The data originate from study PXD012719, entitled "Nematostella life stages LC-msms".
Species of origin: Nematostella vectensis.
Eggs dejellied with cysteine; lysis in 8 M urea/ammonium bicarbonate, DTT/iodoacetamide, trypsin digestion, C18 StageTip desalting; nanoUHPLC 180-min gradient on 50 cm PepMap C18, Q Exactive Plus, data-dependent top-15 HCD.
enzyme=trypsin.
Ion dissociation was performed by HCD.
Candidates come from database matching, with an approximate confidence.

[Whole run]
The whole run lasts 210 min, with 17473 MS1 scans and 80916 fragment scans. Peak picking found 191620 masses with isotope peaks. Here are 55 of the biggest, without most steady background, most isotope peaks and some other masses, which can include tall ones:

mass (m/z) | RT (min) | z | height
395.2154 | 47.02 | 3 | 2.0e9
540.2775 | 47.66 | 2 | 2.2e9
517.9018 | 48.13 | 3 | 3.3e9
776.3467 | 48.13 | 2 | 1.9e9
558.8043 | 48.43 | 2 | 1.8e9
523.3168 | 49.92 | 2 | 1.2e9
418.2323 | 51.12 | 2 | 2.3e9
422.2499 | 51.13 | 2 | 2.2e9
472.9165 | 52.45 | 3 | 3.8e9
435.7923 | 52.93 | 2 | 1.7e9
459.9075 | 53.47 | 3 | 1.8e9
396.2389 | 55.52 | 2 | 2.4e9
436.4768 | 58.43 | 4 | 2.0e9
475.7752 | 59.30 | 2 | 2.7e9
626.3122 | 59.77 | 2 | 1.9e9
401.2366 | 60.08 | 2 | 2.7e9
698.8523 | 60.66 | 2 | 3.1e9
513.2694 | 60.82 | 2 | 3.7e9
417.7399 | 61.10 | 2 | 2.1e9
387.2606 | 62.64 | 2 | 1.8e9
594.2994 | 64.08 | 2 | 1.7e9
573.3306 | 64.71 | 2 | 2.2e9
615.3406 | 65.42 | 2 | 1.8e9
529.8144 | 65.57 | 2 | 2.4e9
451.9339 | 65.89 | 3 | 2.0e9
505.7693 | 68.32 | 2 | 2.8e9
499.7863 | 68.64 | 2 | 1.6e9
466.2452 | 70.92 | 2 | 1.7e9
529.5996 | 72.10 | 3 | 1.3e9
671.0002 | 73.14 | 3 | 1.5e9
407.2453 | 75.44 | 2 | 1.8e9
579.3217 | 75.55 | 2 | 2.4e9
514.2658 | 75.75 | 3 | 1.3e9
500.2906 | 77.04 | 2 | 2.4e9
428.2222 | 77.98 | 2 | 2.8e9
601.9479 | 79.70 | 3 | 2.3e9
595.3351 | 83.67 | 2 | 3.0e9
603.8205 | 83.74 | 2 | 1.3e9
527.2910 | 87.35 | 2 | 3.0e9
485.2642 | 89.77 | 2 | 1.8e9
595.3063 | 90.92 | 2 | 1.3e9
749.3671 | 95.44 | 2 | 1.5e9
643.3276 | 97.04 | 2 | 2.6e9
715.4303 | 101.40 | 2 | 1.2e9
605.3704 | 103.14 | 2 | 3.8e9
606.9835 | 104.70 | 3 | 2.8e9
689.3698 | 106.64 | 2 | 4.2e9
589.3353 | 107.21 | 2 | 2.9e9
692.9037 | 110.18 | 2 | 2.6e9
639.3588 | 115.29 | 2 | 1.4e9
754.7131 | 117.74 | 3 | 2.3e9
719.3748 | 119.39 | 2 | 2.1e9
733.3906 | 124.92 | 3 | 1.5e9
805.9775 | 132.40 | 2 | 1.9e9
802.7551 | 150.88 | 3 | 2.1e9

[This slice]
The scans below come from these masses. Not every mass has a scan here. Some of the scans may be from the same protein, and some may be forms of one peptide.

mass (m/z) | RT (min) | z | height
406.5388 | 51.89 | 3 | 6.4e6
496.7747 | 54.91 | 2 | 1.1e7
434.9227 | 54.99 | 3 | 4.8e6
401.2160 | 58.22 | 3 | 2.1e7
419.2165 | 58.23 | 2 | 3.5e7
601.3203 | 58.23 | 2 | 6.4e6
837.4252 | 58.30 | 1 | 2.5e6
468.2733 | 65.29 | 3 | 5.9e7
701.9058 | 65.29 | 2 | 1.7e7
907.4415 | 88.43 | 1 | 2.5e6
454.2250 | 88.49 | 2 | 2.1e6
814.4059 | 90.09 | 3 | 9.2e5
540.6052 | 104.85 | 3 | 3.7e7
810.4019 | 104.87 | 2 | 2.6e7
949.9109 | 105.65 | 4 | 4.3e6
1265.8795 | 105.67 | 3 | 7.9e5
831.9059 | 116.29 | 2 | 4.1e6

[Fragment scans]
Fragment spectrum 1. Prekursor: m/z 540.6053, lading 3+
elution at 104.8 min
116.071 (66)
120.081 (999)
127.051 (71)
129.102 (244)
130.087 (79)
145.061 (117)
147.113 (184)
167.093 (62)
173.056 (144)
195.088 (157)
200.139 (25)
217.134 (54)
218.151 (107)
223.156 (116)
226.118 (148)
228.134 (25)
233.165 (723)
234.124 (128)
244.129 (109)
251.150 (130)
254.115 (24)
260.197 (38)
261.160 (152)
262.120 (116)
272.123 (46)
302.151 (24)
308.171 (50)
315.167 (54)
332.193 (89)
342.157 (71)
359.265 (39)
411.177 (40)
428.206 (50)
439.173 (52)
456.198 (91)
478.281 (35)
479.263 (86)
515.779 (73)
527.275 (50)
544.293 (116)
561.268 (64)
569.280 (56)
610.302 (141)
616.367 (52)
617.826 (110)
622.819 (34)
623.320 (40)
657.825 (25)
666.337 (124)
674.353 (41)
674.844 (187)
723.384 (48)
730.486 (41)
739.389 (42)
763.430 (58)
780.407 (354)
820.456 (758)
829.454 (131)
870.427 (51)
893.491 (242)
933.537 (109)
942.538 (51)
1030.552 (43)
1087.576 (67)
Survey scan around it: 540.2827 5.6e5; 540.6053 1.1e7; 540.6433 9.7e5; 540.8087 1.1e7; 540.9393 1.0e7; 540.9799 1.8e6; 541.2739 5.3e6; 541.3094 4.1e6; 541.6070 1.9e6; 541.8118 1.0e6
Potential peptides:
1. DGVNFGHLGLMFNAK, 0.99
Annotation: 120.081 -> imm(F) | 780.407 -> y7 | 129.102 -> y1-H2O | 893.491 -> y8 | 674.844 -> y12^2 | 147.113 -> y1 | 195.088 -> internal-GH | 173.056 -> b2 | 610.302 -> y5 | 251.150 -> internal-HL | 234.124 -> internal-NF-CO | 666.337 -> y12-NH3^2 | 145.061 -> a2 | 262.120 -> internal-NF | 544.293 -> y10^2 | 223.156 -> internal-HL-CO | 617.826 -> y11^2 | 244.129 -> a3 | 218.151 -> y2 | 456.198 -> internal-NFGH | 332.193 -> y3 | 479.263 -> y4 | 130.087 -> y1-NH3 | 515.779 -> y9^2 | 342.157 -> internal-FGH | 1087.576 -> y10 | 167.093 -> internal-GH-CO | 315.167 -> y3-NH3 | 308.171 -> internal-GHL | 723.384 -> y6 | 272.123 -> b3 | 1030.552 -> y9 | 200.139 -> y2-H2O | 254.115 -> b3-H2O

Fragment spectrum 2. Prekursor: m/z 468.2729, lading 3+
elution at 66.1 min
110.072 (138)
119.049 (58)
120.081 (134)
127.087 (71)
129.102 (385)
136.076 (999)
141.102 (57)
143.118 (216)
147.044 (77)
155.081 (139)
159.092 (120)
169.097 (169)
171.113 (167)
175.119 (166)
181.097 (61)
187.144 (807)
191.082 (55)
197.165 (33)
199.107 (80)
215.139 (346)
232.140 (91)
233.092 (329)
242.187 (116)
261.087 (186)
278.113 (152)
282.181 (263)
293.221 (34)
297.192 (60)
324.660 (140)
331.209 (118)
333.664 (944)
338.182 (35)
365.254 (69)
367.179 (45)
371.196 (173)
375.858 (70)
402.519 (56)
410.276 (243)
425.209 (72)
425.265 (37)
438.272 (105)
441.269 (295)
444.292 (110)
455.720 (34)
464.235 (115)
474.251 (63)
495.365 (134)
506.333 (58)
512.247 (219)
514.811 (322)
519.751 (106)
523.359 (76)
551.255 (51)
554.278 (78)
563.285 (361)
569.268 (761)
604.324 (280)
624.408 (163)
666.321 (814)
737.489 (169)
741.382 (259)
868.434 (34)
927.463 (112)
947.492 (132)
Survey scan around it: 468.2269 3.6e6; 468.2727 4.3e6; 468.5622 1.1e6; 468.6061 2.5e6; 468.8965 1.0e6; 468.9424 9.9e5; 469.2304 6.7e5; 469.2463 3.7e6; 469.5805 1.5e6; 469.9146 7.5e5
Potential peptides:
1. TLLKPALPGSSYR, 0.99
Annotation: 136.076 -> imm(Y) | 333.664 -> y6^2 | 666.321 -> y6 | 187.144 -> a2 | 569.268 -> y5 | 215.139 -> b2 | 282.181 -> internal-PAL | 410.276 -> internal-LKPA | 512.247 -> y4 | 169.097 -> internal-PA | 737.489 -> b7 | 175.119 -> y1 | 624.408 -> b6 | 324.660 -> y6-H2O^2 | 155.081 -> internal-PG | 947.492 -> y9 | 242.187 -> internal-LK | 127.087 -> internal-PG-CO | 474.251 -> y9^2 | 297.192 -> internal-KPA | 141.102 -> internal-PA-CO | 551.255 -> y5-H2O | 338.182 -> y2

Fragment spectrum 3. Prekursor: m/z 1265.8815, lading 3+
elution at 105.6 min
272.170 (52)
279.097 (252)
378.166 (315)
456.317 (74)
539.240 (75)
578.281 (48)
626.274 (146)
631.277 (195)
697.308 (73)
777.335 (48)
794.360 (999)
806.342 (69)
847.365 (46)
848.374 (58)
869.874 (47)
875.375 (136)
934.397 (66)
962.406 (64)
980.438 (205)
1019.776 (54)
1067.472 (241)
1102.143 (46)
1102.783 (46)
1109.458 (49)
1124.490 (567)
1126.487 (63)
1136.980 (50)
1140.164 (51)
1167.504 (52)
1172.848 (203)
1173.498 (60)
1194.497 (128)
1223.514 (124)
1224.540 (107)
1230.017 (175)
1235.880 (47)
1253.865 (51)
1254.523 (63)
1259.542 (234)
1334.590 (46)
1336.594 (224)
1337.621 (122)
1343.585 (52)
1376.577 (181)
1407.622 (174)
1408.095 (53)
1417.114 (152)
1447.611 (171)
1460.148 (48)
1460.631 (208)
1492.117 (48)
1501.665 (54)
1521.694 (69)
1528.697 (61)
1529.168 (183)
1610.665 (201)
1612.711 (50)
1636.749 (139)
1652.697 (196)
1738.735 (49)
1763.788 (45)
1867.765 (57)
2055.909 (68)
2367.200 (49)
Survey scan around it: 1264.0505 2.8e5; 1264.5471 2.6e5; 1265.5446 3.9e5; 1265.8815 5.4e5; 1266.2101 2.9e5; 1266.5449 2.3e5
Potential peptides:
1. YDVLSC(cam)HSFNLAN(deam)NQYEQYADHGSWPASGFC(cam)R with an M+1 precursor, 0.65
2. YDVLSC(cam)HSFNLANN(deam)QYEQYADHGSWPASGFC(cam)R with an M+1 precursor, 0.20
3. YDVLSC(cam)HSFNLANNQ(deam)YEQYADHGSWPASGFC(cam)R with an M+1 precursor, 0.05
Annotation (first sequence): 794.360 -> y7 | 1124.490 -> y10 | 378.166 -> b3 | 279.097 -> b2 | 1067.472 -> y9 | 1259.542 -> p-H2O^3 | 1336.594 -> b11 | 1460.631 -> y25^2 | 980.438 -> y8 | 1172.848 -> y30^3 | 1610.665 -> y14 | 1652.697 -> y28^2 | 631.277 -> y11^2 | 1529.168 -> y26^2 | 1376.577 -> y12 | 1230.017 -> y21^2 | 1407.622 -> b12 | 1447.611 -> y13 | 1417.114 -> y24^2 | 626.274 -> y5 | 875.375 -> b7 | 1194.497 -> y20^2 | 1223.514 -> b10 | 539.240 -> y4 | 697.308 -> y6 | 934.397 -> y16^2 | 962.406 -> b8 | 1867.765 -> y16 | 1408.095 -> b24^2 | 1343.585 -> y23^2 | 1136.980 -> y19^2 | 1109.458 -> b9 | 1738.735 -> y15 | 777.335 -> y7-NH3 | 1492.117 -> b25-H2O^2 | 578.281 -> b5 | 869.874 -> y15^2 | 1334.590 -> y23-H2O^2

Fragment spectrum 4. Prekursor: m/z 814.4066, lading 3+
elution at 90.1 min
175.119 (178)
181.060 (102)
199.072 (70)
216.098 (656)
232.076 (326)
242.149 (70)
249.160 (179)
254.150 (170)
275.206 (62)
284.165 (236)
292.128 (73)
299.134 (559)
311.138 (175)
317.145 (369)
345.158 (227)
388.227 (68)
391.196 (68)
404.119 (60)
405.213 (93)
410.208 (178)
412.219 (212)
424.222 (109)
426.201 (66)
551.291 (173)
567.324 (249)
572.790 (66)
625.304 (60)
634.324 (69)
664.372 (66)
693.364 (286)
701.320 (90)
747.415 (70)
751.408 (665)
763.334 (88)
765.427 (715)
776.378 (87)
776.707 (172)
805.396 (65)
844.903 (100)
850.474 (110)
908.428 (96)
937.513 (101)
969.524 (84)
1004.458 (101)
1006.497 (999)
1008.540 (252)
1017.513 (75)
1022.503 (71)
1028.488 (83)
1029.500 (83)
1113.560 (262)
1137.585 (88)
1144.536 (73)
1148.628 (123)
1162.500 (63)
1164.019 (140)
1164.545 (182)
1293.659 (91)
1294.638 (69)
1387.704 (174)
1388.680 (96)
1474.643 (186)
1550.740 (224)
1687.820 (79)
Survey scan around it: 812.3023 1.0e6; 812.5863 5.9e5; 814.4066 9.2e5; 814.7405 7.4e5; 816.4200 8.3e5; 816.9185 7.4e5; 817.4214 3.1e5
Potential peptides:
1. SQTLPVGAHYSYEASVSLYNVR, 0.99
Annotation: 1006.497 -> y18^2 | 751.408 -> y6 | 216.098 -> b2 | 299.134 -> b3-H2O | 317.145 -> b3 | 1113.560 -> y20^2 | 1008.540 -> y9 | 1550.740 -> y13 | 412.219 -> b4-H2O | 175.119 -> y1 | 1387.704 -> y12 | 551.291 -> y4 | 254.150 -> internal-PVG | 850.474 -> y7 | 937.513 -> y8 | 908.428 -> y16^2 | 1137.585 -> y10 | 1687.820 -> y14 | 199.072 -> b2-NH3 | 388.227 -> y3 | 391.196 -> internal-LYN | 664.372 -> y5 | 625.304 -> internal-PVGAHY

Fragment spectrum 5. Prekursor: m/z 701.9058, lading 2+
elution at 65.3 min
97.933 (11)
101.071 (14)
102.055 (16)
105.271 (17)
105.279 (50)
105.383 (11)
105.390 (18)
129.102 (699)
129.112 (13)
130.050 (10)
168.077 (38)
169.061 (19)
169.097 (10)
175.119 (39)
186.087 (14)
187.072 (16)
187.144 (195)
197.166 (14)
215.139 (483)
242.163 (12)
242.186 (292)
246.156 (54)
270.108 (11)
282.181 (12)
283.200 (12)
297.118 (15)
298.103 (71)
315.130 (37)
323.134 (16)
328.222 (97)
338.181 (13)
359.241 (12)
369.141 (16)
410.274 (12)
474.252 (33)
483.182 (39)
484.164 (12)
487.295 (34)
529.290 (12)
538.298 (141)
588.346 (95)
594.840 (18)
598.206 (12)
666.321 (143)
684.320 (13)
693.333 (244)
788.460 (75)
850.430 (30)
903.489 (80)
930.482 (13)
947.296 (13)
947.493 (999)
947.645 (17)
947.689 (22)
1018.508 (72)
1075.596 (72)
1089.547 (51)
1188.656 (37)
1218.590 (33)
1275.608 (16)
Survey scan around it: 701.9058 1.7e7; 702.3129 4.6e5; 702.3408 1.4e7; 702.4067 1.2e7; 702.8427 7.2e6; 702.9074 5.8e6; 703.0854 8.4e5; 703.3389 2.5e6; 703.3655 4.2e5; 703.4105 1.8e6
The same neutral mass as scan 2, in a different charge state. The peaks in common include scan 2's b2, y1, y2, y6, y9 and y9^2.
Potential peptides:
1. TLLKPALPGSSYR, 0.99
Annotation: 947.493 -> y9 | 215.139 -> b2 | 242.186 -> internal-LK | 187.144 -> a2 | 666.321 -> y6 | 538.298 -> y10^2 | 328.222 -> b3 | 1075.596 -> y10 | 175.119 -> y1 | 474.252 -> y9^2 | 594.840 -> y11^2 | 338.181 -> y2 | 129.112 -> imm(R) | 410.274 -> internal-LKPA | 529.290 -> y10-H2O^2 | 282.181 -> internal-PAL | 169.097 -> internal-PA
Apparently also in the isolation window: QGEADDSLTQIAR (2+), giving 186.087 -> b2 | 246.156 -> y2 | 315.130 -> b3 | 359.241 -> y3 | 487.295 -> y4 | 588.346 -> y5 | 788.460 -> y7 | 903.489 -> y8 | 1018.508 -> y9 | 1089.547 -> y10 | 1218.590 -> y11 | 1275.608 -> y12

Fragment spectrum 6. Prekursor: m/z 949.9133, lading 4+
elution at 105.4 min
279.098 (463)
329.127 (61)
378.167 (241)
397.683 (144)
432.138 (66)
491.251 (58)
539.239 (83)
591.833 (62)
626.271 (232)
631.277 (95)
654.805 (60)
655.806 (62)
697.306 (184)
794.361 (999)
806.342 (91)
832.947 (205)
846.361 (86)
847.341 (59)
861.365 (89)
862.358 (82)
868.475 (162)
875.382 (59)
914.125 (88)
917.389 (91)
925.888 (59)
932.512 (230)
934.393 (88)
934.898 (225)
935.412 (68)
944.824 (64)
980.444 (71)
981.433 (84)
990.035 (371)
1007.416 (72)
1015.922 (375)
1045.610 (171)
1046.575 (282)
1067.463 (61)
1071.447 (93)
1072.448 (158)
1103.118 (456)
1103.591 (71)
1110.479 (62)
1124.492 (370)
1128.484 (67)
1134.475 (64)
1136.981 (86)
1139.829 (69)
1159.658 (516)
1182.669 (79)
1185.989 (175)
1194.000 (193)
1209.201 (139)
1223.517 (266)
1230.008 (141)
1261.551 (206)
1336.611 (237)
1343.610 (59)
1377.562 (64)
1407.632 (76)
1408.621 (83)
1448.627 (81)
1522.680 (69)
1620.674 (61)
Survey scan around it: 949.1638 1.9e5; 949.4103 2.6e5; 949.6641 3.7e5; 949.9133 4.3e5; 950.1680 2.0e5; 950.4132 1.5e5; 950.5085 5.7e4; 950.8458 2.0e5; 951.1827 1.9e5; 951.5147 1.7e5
Potential peptides:
1. YDVLSC(cam)HSFNLANNQYEQYADHGSWPASGFC(cam)R with an M+3 precursor, 0.90
2. YDVLSC(cam)HSFNLAN(deam)NQYEQYADHGSWPASGFC(cam)R with an M+2 precursor, 0.05
Annotation (first sequence): 794.361 -> y7 | 279.098 -> b2 | 1015.922 -> y17^2 | 1124.492 -> y10 | 1223.517 -> b10 | 378.167 -> b3 | 1336.611 -> b11 | 626.271 -> y5 | 934.898 -> y16^2 isotope | 1261.551 -> y11 | 1194.000 -> y20^2 | 697.306 -> y6 | 397.683 -> y7^2 | 631.277 -> y11^2 | 1071.447 -> y18-NH3^2 | 861.365 -> y15-NH3^2 | 934.393 -> y16^2 | 1136.981 -> y19^2 | 539.239 -> y4 | 1407.632 -> b12 | 1007.416 -> y17-NH3^2 | 980.444 -> y8 | 1067.463 -> y9 | 875.382 -> b7 | 925.888 -> y16-NH3^2 | 491.251 -> b4

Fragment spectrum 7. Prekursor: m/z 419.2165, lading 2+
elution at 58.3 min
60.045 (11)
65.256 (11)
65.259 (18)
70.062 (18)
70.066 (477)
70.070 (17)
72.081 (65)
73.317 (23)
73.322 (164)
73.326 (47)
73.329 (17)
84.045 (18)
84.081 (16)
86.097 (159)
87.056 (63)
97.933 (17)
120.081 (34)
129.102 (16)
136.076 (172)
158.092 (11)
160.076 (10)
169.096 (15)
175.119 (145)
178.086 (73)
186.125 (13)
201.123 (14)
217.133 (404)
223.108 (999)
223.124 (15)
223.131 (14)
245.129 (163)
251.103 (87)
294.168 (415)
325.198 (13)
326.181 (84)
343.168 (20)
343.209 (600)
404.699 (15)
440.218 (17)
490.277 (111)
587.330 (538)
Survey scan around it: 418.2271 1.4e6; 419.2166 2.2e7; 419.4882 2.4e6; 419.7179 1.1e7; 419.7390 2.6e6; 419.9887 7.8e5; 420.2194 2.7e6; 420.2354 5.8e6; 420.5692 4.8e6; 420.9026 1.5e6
Potential peptides:
1. SYPFPAR, 0.98
Annotation: 223.108 -> a2 | 343.209 -> y3 | 587.330 -> y5 | 70.066 -> imm(P) | 294.168 -> y5^2 | 217.133 -> internal-PF-CO | 136.076 -> imm(Y) | 245.129 -> internal-PF | 175.119 -> y1 | 490.277 -> y4 | 251.103 -> b2 | 326.181 -> y3-NH3 | 120.081 -> imm(F) | 169.096 -> internal-PA | 325.198 -> y3-H2O | 60.045 -> a1 | 158.092 -> y1-NH3

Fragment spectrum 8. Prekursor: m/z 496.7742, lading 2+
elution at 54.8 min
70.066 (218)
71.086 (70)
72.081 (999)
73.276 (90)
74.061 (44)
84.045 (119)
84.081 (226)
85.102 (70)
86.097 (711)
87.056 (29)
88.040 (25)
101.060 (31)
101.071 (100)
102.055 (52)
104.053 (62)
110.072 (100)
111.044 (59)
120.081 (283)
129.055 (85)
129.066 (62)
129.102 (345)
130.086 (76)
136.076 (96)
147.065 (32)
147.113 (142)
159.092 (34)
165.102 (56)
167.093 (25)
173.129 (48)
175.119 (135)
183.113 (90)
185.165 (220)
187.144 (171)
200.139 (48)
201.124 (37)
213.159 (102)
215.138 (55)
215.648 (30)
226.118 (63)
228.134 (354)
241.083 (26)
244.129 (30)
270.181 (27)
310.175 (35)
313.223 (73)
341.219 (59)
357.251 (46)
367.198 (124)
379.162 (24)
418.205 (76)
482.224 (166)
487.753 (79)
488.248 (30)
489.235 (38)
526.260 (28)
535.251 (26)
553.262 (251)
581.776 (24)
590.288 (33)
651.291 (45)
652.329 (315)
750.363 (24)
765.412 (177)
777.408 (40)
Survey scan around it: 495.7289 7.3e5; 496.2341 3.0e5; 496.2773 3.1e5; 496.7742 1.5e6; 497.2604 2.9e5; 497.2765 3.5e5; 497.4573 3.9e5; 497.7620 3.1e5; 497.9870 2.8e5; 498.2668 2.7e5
Potential peptides:
1. AGVIVAN(deam)GYK, 0.99
Annotation: 72.081 -> imm(V) | 86.097 -> imm(L/I) | 228.134 -> b3 | 129.102 -> y1-H2O | 652.329 -> y6 | 553.262 -> y5 | 84.081 -> imm(K-NH3) | 185.165 -> internal-VI-CO | 765.412 -> y7 | 482.224 -> y4 | 147.113 -> y1 | 367.198 -> y3 | 213.159 -> internal-VI | 101.071 -> a2 | 136.076 -> imm(Y) | 130.086 -> y1-NH3 | 313.223 -> a4 | 129.066 -> b2 | 341.219 -> b4 | 200.139 -> a3 | 310.175 -> y2 | 270.181 -> internal-GVI

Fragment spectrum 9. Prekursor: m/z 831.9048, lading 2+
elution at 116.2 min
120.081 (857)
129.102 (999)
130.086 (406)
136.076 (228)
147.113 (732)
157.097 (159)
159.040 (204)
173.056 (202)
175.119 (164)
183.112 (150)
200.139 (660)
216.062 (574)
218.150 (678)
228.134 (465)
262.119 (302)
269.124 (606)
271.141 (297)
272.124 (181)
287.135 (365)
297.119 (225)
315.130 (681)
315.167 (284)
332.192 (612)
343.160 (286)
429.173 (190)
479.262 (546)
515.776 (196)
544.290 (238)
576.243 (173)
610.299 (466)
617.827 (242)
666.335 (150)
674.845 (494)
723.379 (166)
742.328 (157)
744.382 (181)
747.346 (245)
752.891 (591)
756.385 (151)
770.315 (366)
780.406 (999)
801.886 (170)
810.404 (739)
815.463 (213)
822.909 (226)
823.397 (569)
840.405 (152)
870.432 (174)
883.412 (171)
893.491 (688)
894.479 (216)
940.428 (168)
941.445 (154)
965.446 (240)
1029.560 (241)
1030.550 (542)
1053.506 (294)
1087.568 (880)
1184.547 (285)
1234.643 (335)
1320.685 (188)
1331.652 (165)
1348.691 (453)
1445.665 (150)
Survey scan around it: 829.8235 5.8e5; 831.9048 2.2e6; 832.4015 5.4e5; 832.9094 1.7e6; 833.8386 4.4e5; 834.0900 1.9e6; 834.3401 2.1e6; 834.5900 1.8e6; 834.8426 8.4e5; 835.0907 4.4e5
Against scan 1, this peptide measures about 43.00 Da heavier. Recurring here: that scan's y7, y8, y9, y9^2, y10, y10^2, y11^2 and y12^2. Shifted by that mass: that scan's b2 to 216.062, b3 to 315.130.
Potential peptides:
1. (carb)-DGVNFGHLGLMFNAK, 0.90
Annotation: 129.102 -> y1-H2O | 780.406 -> y7 | 1087.568 -> y10 | 120.081 -> imm(F) | 147.113 -> y1 | 893.491 -> y8 | 315.130 -> b3 | 218.150 -> y2 | 200.139 -> y2-H2O | 332.192 -> y3 | 752.891 -> y14^2 | 216.062 -> b2 | 823.397 -> p-NH3^2 | 479.262 -> y4 | 1030.550 -> y9 | 674.845 -> y12^2 | 610.299 -> y5 | 1348.691 -> y12 | 130.086 -> y1-NH3 | 770.315 -> b7 | 287.135 -> a3 | 1234.643 -> y11 | 262.119 -> internal-NF | 271.141 -> internal-GVN | 1053.506 -> b10 | 1184.547 -> b11 | 315.167 -> y3-NH3 | 617.827 -> y11^2 | 544.290 -> y10^2 | 822.909 -> p-H2O^2 | 297.119 -> b3-H2O | 159.040 -> b1 | 515.776 -> y9^2 | 429.173 -> b4 | 744.382 -> y14-NH3^2 | 576.243 -> b5 | 883.412 -> b8 | 940.428 -> b9 | 723.379 -> y6 | 1331.652 -> y12-NH3 | 157.097 -> internal-GV | 742.328 -> a7 | 666.335 -> y12-NH3^2 | 1445.665 -> b13

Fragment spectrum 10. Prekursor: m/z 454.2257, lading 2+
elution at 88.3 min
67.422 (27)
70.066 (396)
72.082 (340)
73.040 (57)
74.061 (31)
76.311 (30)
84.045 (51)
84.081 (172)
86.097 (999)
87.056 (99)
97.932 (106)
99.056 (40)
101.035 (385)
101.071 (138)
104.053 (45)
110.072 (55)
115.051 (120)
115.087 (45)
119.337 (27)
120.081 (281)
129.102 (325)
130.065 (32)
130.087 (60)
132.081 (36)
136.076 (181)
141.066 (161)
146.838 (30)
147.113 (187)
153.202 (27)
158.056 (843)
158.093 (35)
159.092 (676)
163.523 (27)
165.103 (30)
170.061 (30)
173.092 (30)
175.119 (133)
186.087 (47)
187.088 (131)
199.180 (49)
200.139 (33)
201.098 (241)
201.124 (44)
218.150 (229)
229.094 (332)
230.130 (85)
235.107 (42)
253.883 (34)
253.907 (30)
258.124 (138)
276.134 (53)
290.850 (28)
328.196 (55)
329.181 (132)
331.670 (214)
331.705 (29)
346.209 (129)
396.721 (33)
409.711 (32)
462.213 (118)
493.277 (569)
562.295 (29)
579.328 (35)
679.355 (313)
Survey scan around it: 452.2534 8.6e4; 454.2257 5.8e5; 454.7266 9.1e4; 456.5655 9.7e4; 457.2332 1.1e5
Potential peptides:
1. (carb)-GGAWFQAK, 0.85
2. something else, 0.15
Annotation: 158.056 -> b2 | 159.092 -> imm(W) | 493.277 -> y4 | 101.035 -> b1 | 229.094 -> b3 | 129.102 -> y1-H2O | 679.355 -> y5 | 120.081 -> imm(F) | 201.098 -> a3 | 218.150 -> y2 | 331.670 -> y5-NH3^2 | 147.113 -> y1 | 84.081 -> imm(K-NH3) | 101.071 -> imm(Q) | 258.124 -> internal-AW | 329.181 -> y3-NH3 | 346.209 -> y3 | 462.213 -> internal-WFQ | 230.130 -> internal-AW-CO | 130.087 -> y1-NH3 | 73.040 -> a1 | 328.196 -> y3-H2O | 276.134 -> internal-FQ | 84.045 -> imm(Q-NH3) | 201.124 -> y2-NH3 | 200.139 -> y2-H2O

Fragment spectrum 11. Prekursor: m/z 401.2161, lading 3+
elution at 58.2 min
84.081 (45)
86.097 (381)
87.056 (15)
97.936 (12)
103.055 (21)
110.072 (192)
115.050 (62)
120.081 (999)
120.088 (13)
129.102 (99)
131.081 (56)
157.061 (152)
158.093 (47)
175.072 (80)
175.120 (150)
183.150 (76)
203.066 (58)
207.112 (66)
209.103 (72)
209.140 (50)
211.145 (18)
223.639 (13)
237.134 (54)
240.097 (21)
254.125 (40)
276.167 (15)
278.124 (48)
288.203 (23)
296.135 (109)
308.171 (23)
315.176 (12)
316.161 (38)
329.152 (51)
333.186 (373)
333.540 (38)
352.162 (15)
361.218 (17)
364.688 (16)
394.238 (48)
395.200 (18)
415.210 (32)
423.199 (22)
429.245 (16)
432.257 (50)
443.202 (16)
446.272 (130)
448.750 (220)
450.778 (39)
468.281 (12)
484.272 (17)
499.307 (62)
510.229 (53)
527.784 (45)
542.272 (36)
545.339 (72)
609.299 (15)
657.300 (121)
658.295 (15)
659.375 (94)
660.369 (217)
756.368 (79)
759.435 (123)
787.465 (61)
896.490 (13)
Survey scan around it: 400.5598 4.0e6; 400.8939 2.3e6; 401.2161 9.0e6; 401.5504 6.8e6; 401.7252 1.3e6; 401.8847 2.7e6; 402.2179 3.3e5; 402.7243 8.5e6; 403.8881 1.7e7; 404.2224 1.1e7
Potential peptides:
1. FSAHVDVIGTR, 0.99
Annotation: 120.081 -> imm(F) | 86.097 -> imm(L/I) | 333.186 -> y3 | 448.750 -> y8^2 | 660.369 -> y6 | 110.072 -> imm(H) | 175.120 -> y1 | 446.272 -> y4 | 759.435 -> y7 | 657.300 -> b6 | 296.135 -> internal-SAH | 756.368 -> b7 | 545.339 -> y5 | 209.103 -> internal-AH | 207.112 -> a2 | 237.134 -> internal-HV | 329.152 -> b6^2 | 209.140 -> internal-HV-CO | 278.124 -> internal-SAH-H2O | 158.093 -> y1-NH3 | 527.784 -> y10^2 | 316.161 -> y3-NH3 | 542.272 -> b5 | 415.210 -> a4 | 308.171 -> internal-AHV | 423.199 -> internal-AHVD | 395.200 -> internal-SAHV | 484.272 -> y9^2 | 443.202 -> b4 | 429.245 -> y4-NH3 | 276.167 -> y2 | 352.162 -> internal-HVD | 896.490 -> y8 | 223.639 -> y4^2 | 315.176 -> y3-H2O

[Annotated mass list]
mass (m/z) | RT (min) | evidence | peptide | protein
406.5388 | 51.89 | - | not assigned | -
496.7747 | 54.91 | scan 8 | AGVIVAN(deam)GYK | 3-keto-disaccharide hydrolase domain-containing protein (A7SQ30)
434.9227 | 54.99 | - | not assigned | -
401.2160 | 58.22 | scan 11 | FSAHVDVIGTR | 3-keto-disaccharide hydrolase domain-containing protein (A7SQ30)
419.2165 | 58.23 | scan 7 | SYPFPAR | 3-keto-disaccharide hydrolase domain-containing protein (A7SQ30)
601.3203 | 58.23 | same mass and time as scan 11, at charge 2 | FSAHVDVIGTR | 3-keto-disaccharide hydrolase domain-containing protein (A7SQ30)
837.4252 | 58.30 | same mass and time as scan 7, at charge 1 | SYPFPAR | 3-keto-disaccharide hydrolase domain-containing protein (A7SQ30)
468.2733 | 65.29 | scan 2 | TLLKPALPGSSYR | 3-keto-disaccharide hydrolase domain-containing protein (A7SQ30)
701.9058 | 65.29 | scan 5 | TLLKPALPGSSYR | 3-keto-disaccharide hydrolase domain-containing protein (A7SQ30)
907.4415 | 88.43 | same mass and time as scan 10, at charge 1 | (carb)-GGAWFQAK | 3-keto-disaccharide hydrolase domain-containing protein (A7SQ30)
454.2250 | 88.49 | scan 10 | (carb)-GGAWFQAK | 3-keto-disaccharide hydrolase domain-containing protein (A7SQ30)
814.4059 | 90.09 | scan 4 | SQTLPVGAHYSYEASVSLYNVR | 3-keto-disaccharide hydrolase domain-containing protein (A7SQ30)
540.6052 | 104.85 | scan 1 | DGVNFGHLGLMFNAK | 3-keto-disaccharide hydrolase domain-containing protein (A7SQ30)
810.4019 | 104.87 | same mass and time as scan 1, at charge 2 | DGVNFGHLGLMFNAK | 3-keto-disaccharide hydrolase domain-containing protein (A7SQ30)
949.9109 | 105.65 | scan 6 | YDVLSC(cam)HSFNLANNQYEQYADHGSWPASGFC(cam)R with an M+3 precursor | 3-keto-disaccharide hydrolase domain-containing protein (A7SQ30)
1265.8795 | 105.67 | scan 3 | YDVLSC(cam)HSFNLAN(deam)NQYEQYADHGSWPASGFC(cam)R with an M+1 precursor (uncertain) | 3-keto-disaccharide hydrolase domain-containing protein (A7SQ30)
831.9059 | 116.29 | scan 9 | (carb)-DGVNFGHLGLMFNAK | 3-keto-disaccharide hydrolase domain-containing protein (A7SQ30)

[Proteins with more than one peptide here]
- Scans 1, 2, 3, 4, 5, 6, 7, 8, 9, 10 and 11: 8 peptides of 3-keto-disaccharide hydrolase domain-containing protein (NEMVEDRAFT_v1g246689, A7SQ30). These scans cover residues 24-55, 59-80, 144-151, 181-190, 206-212, 241-253, 265-279 and 329-339 of its 748 residues.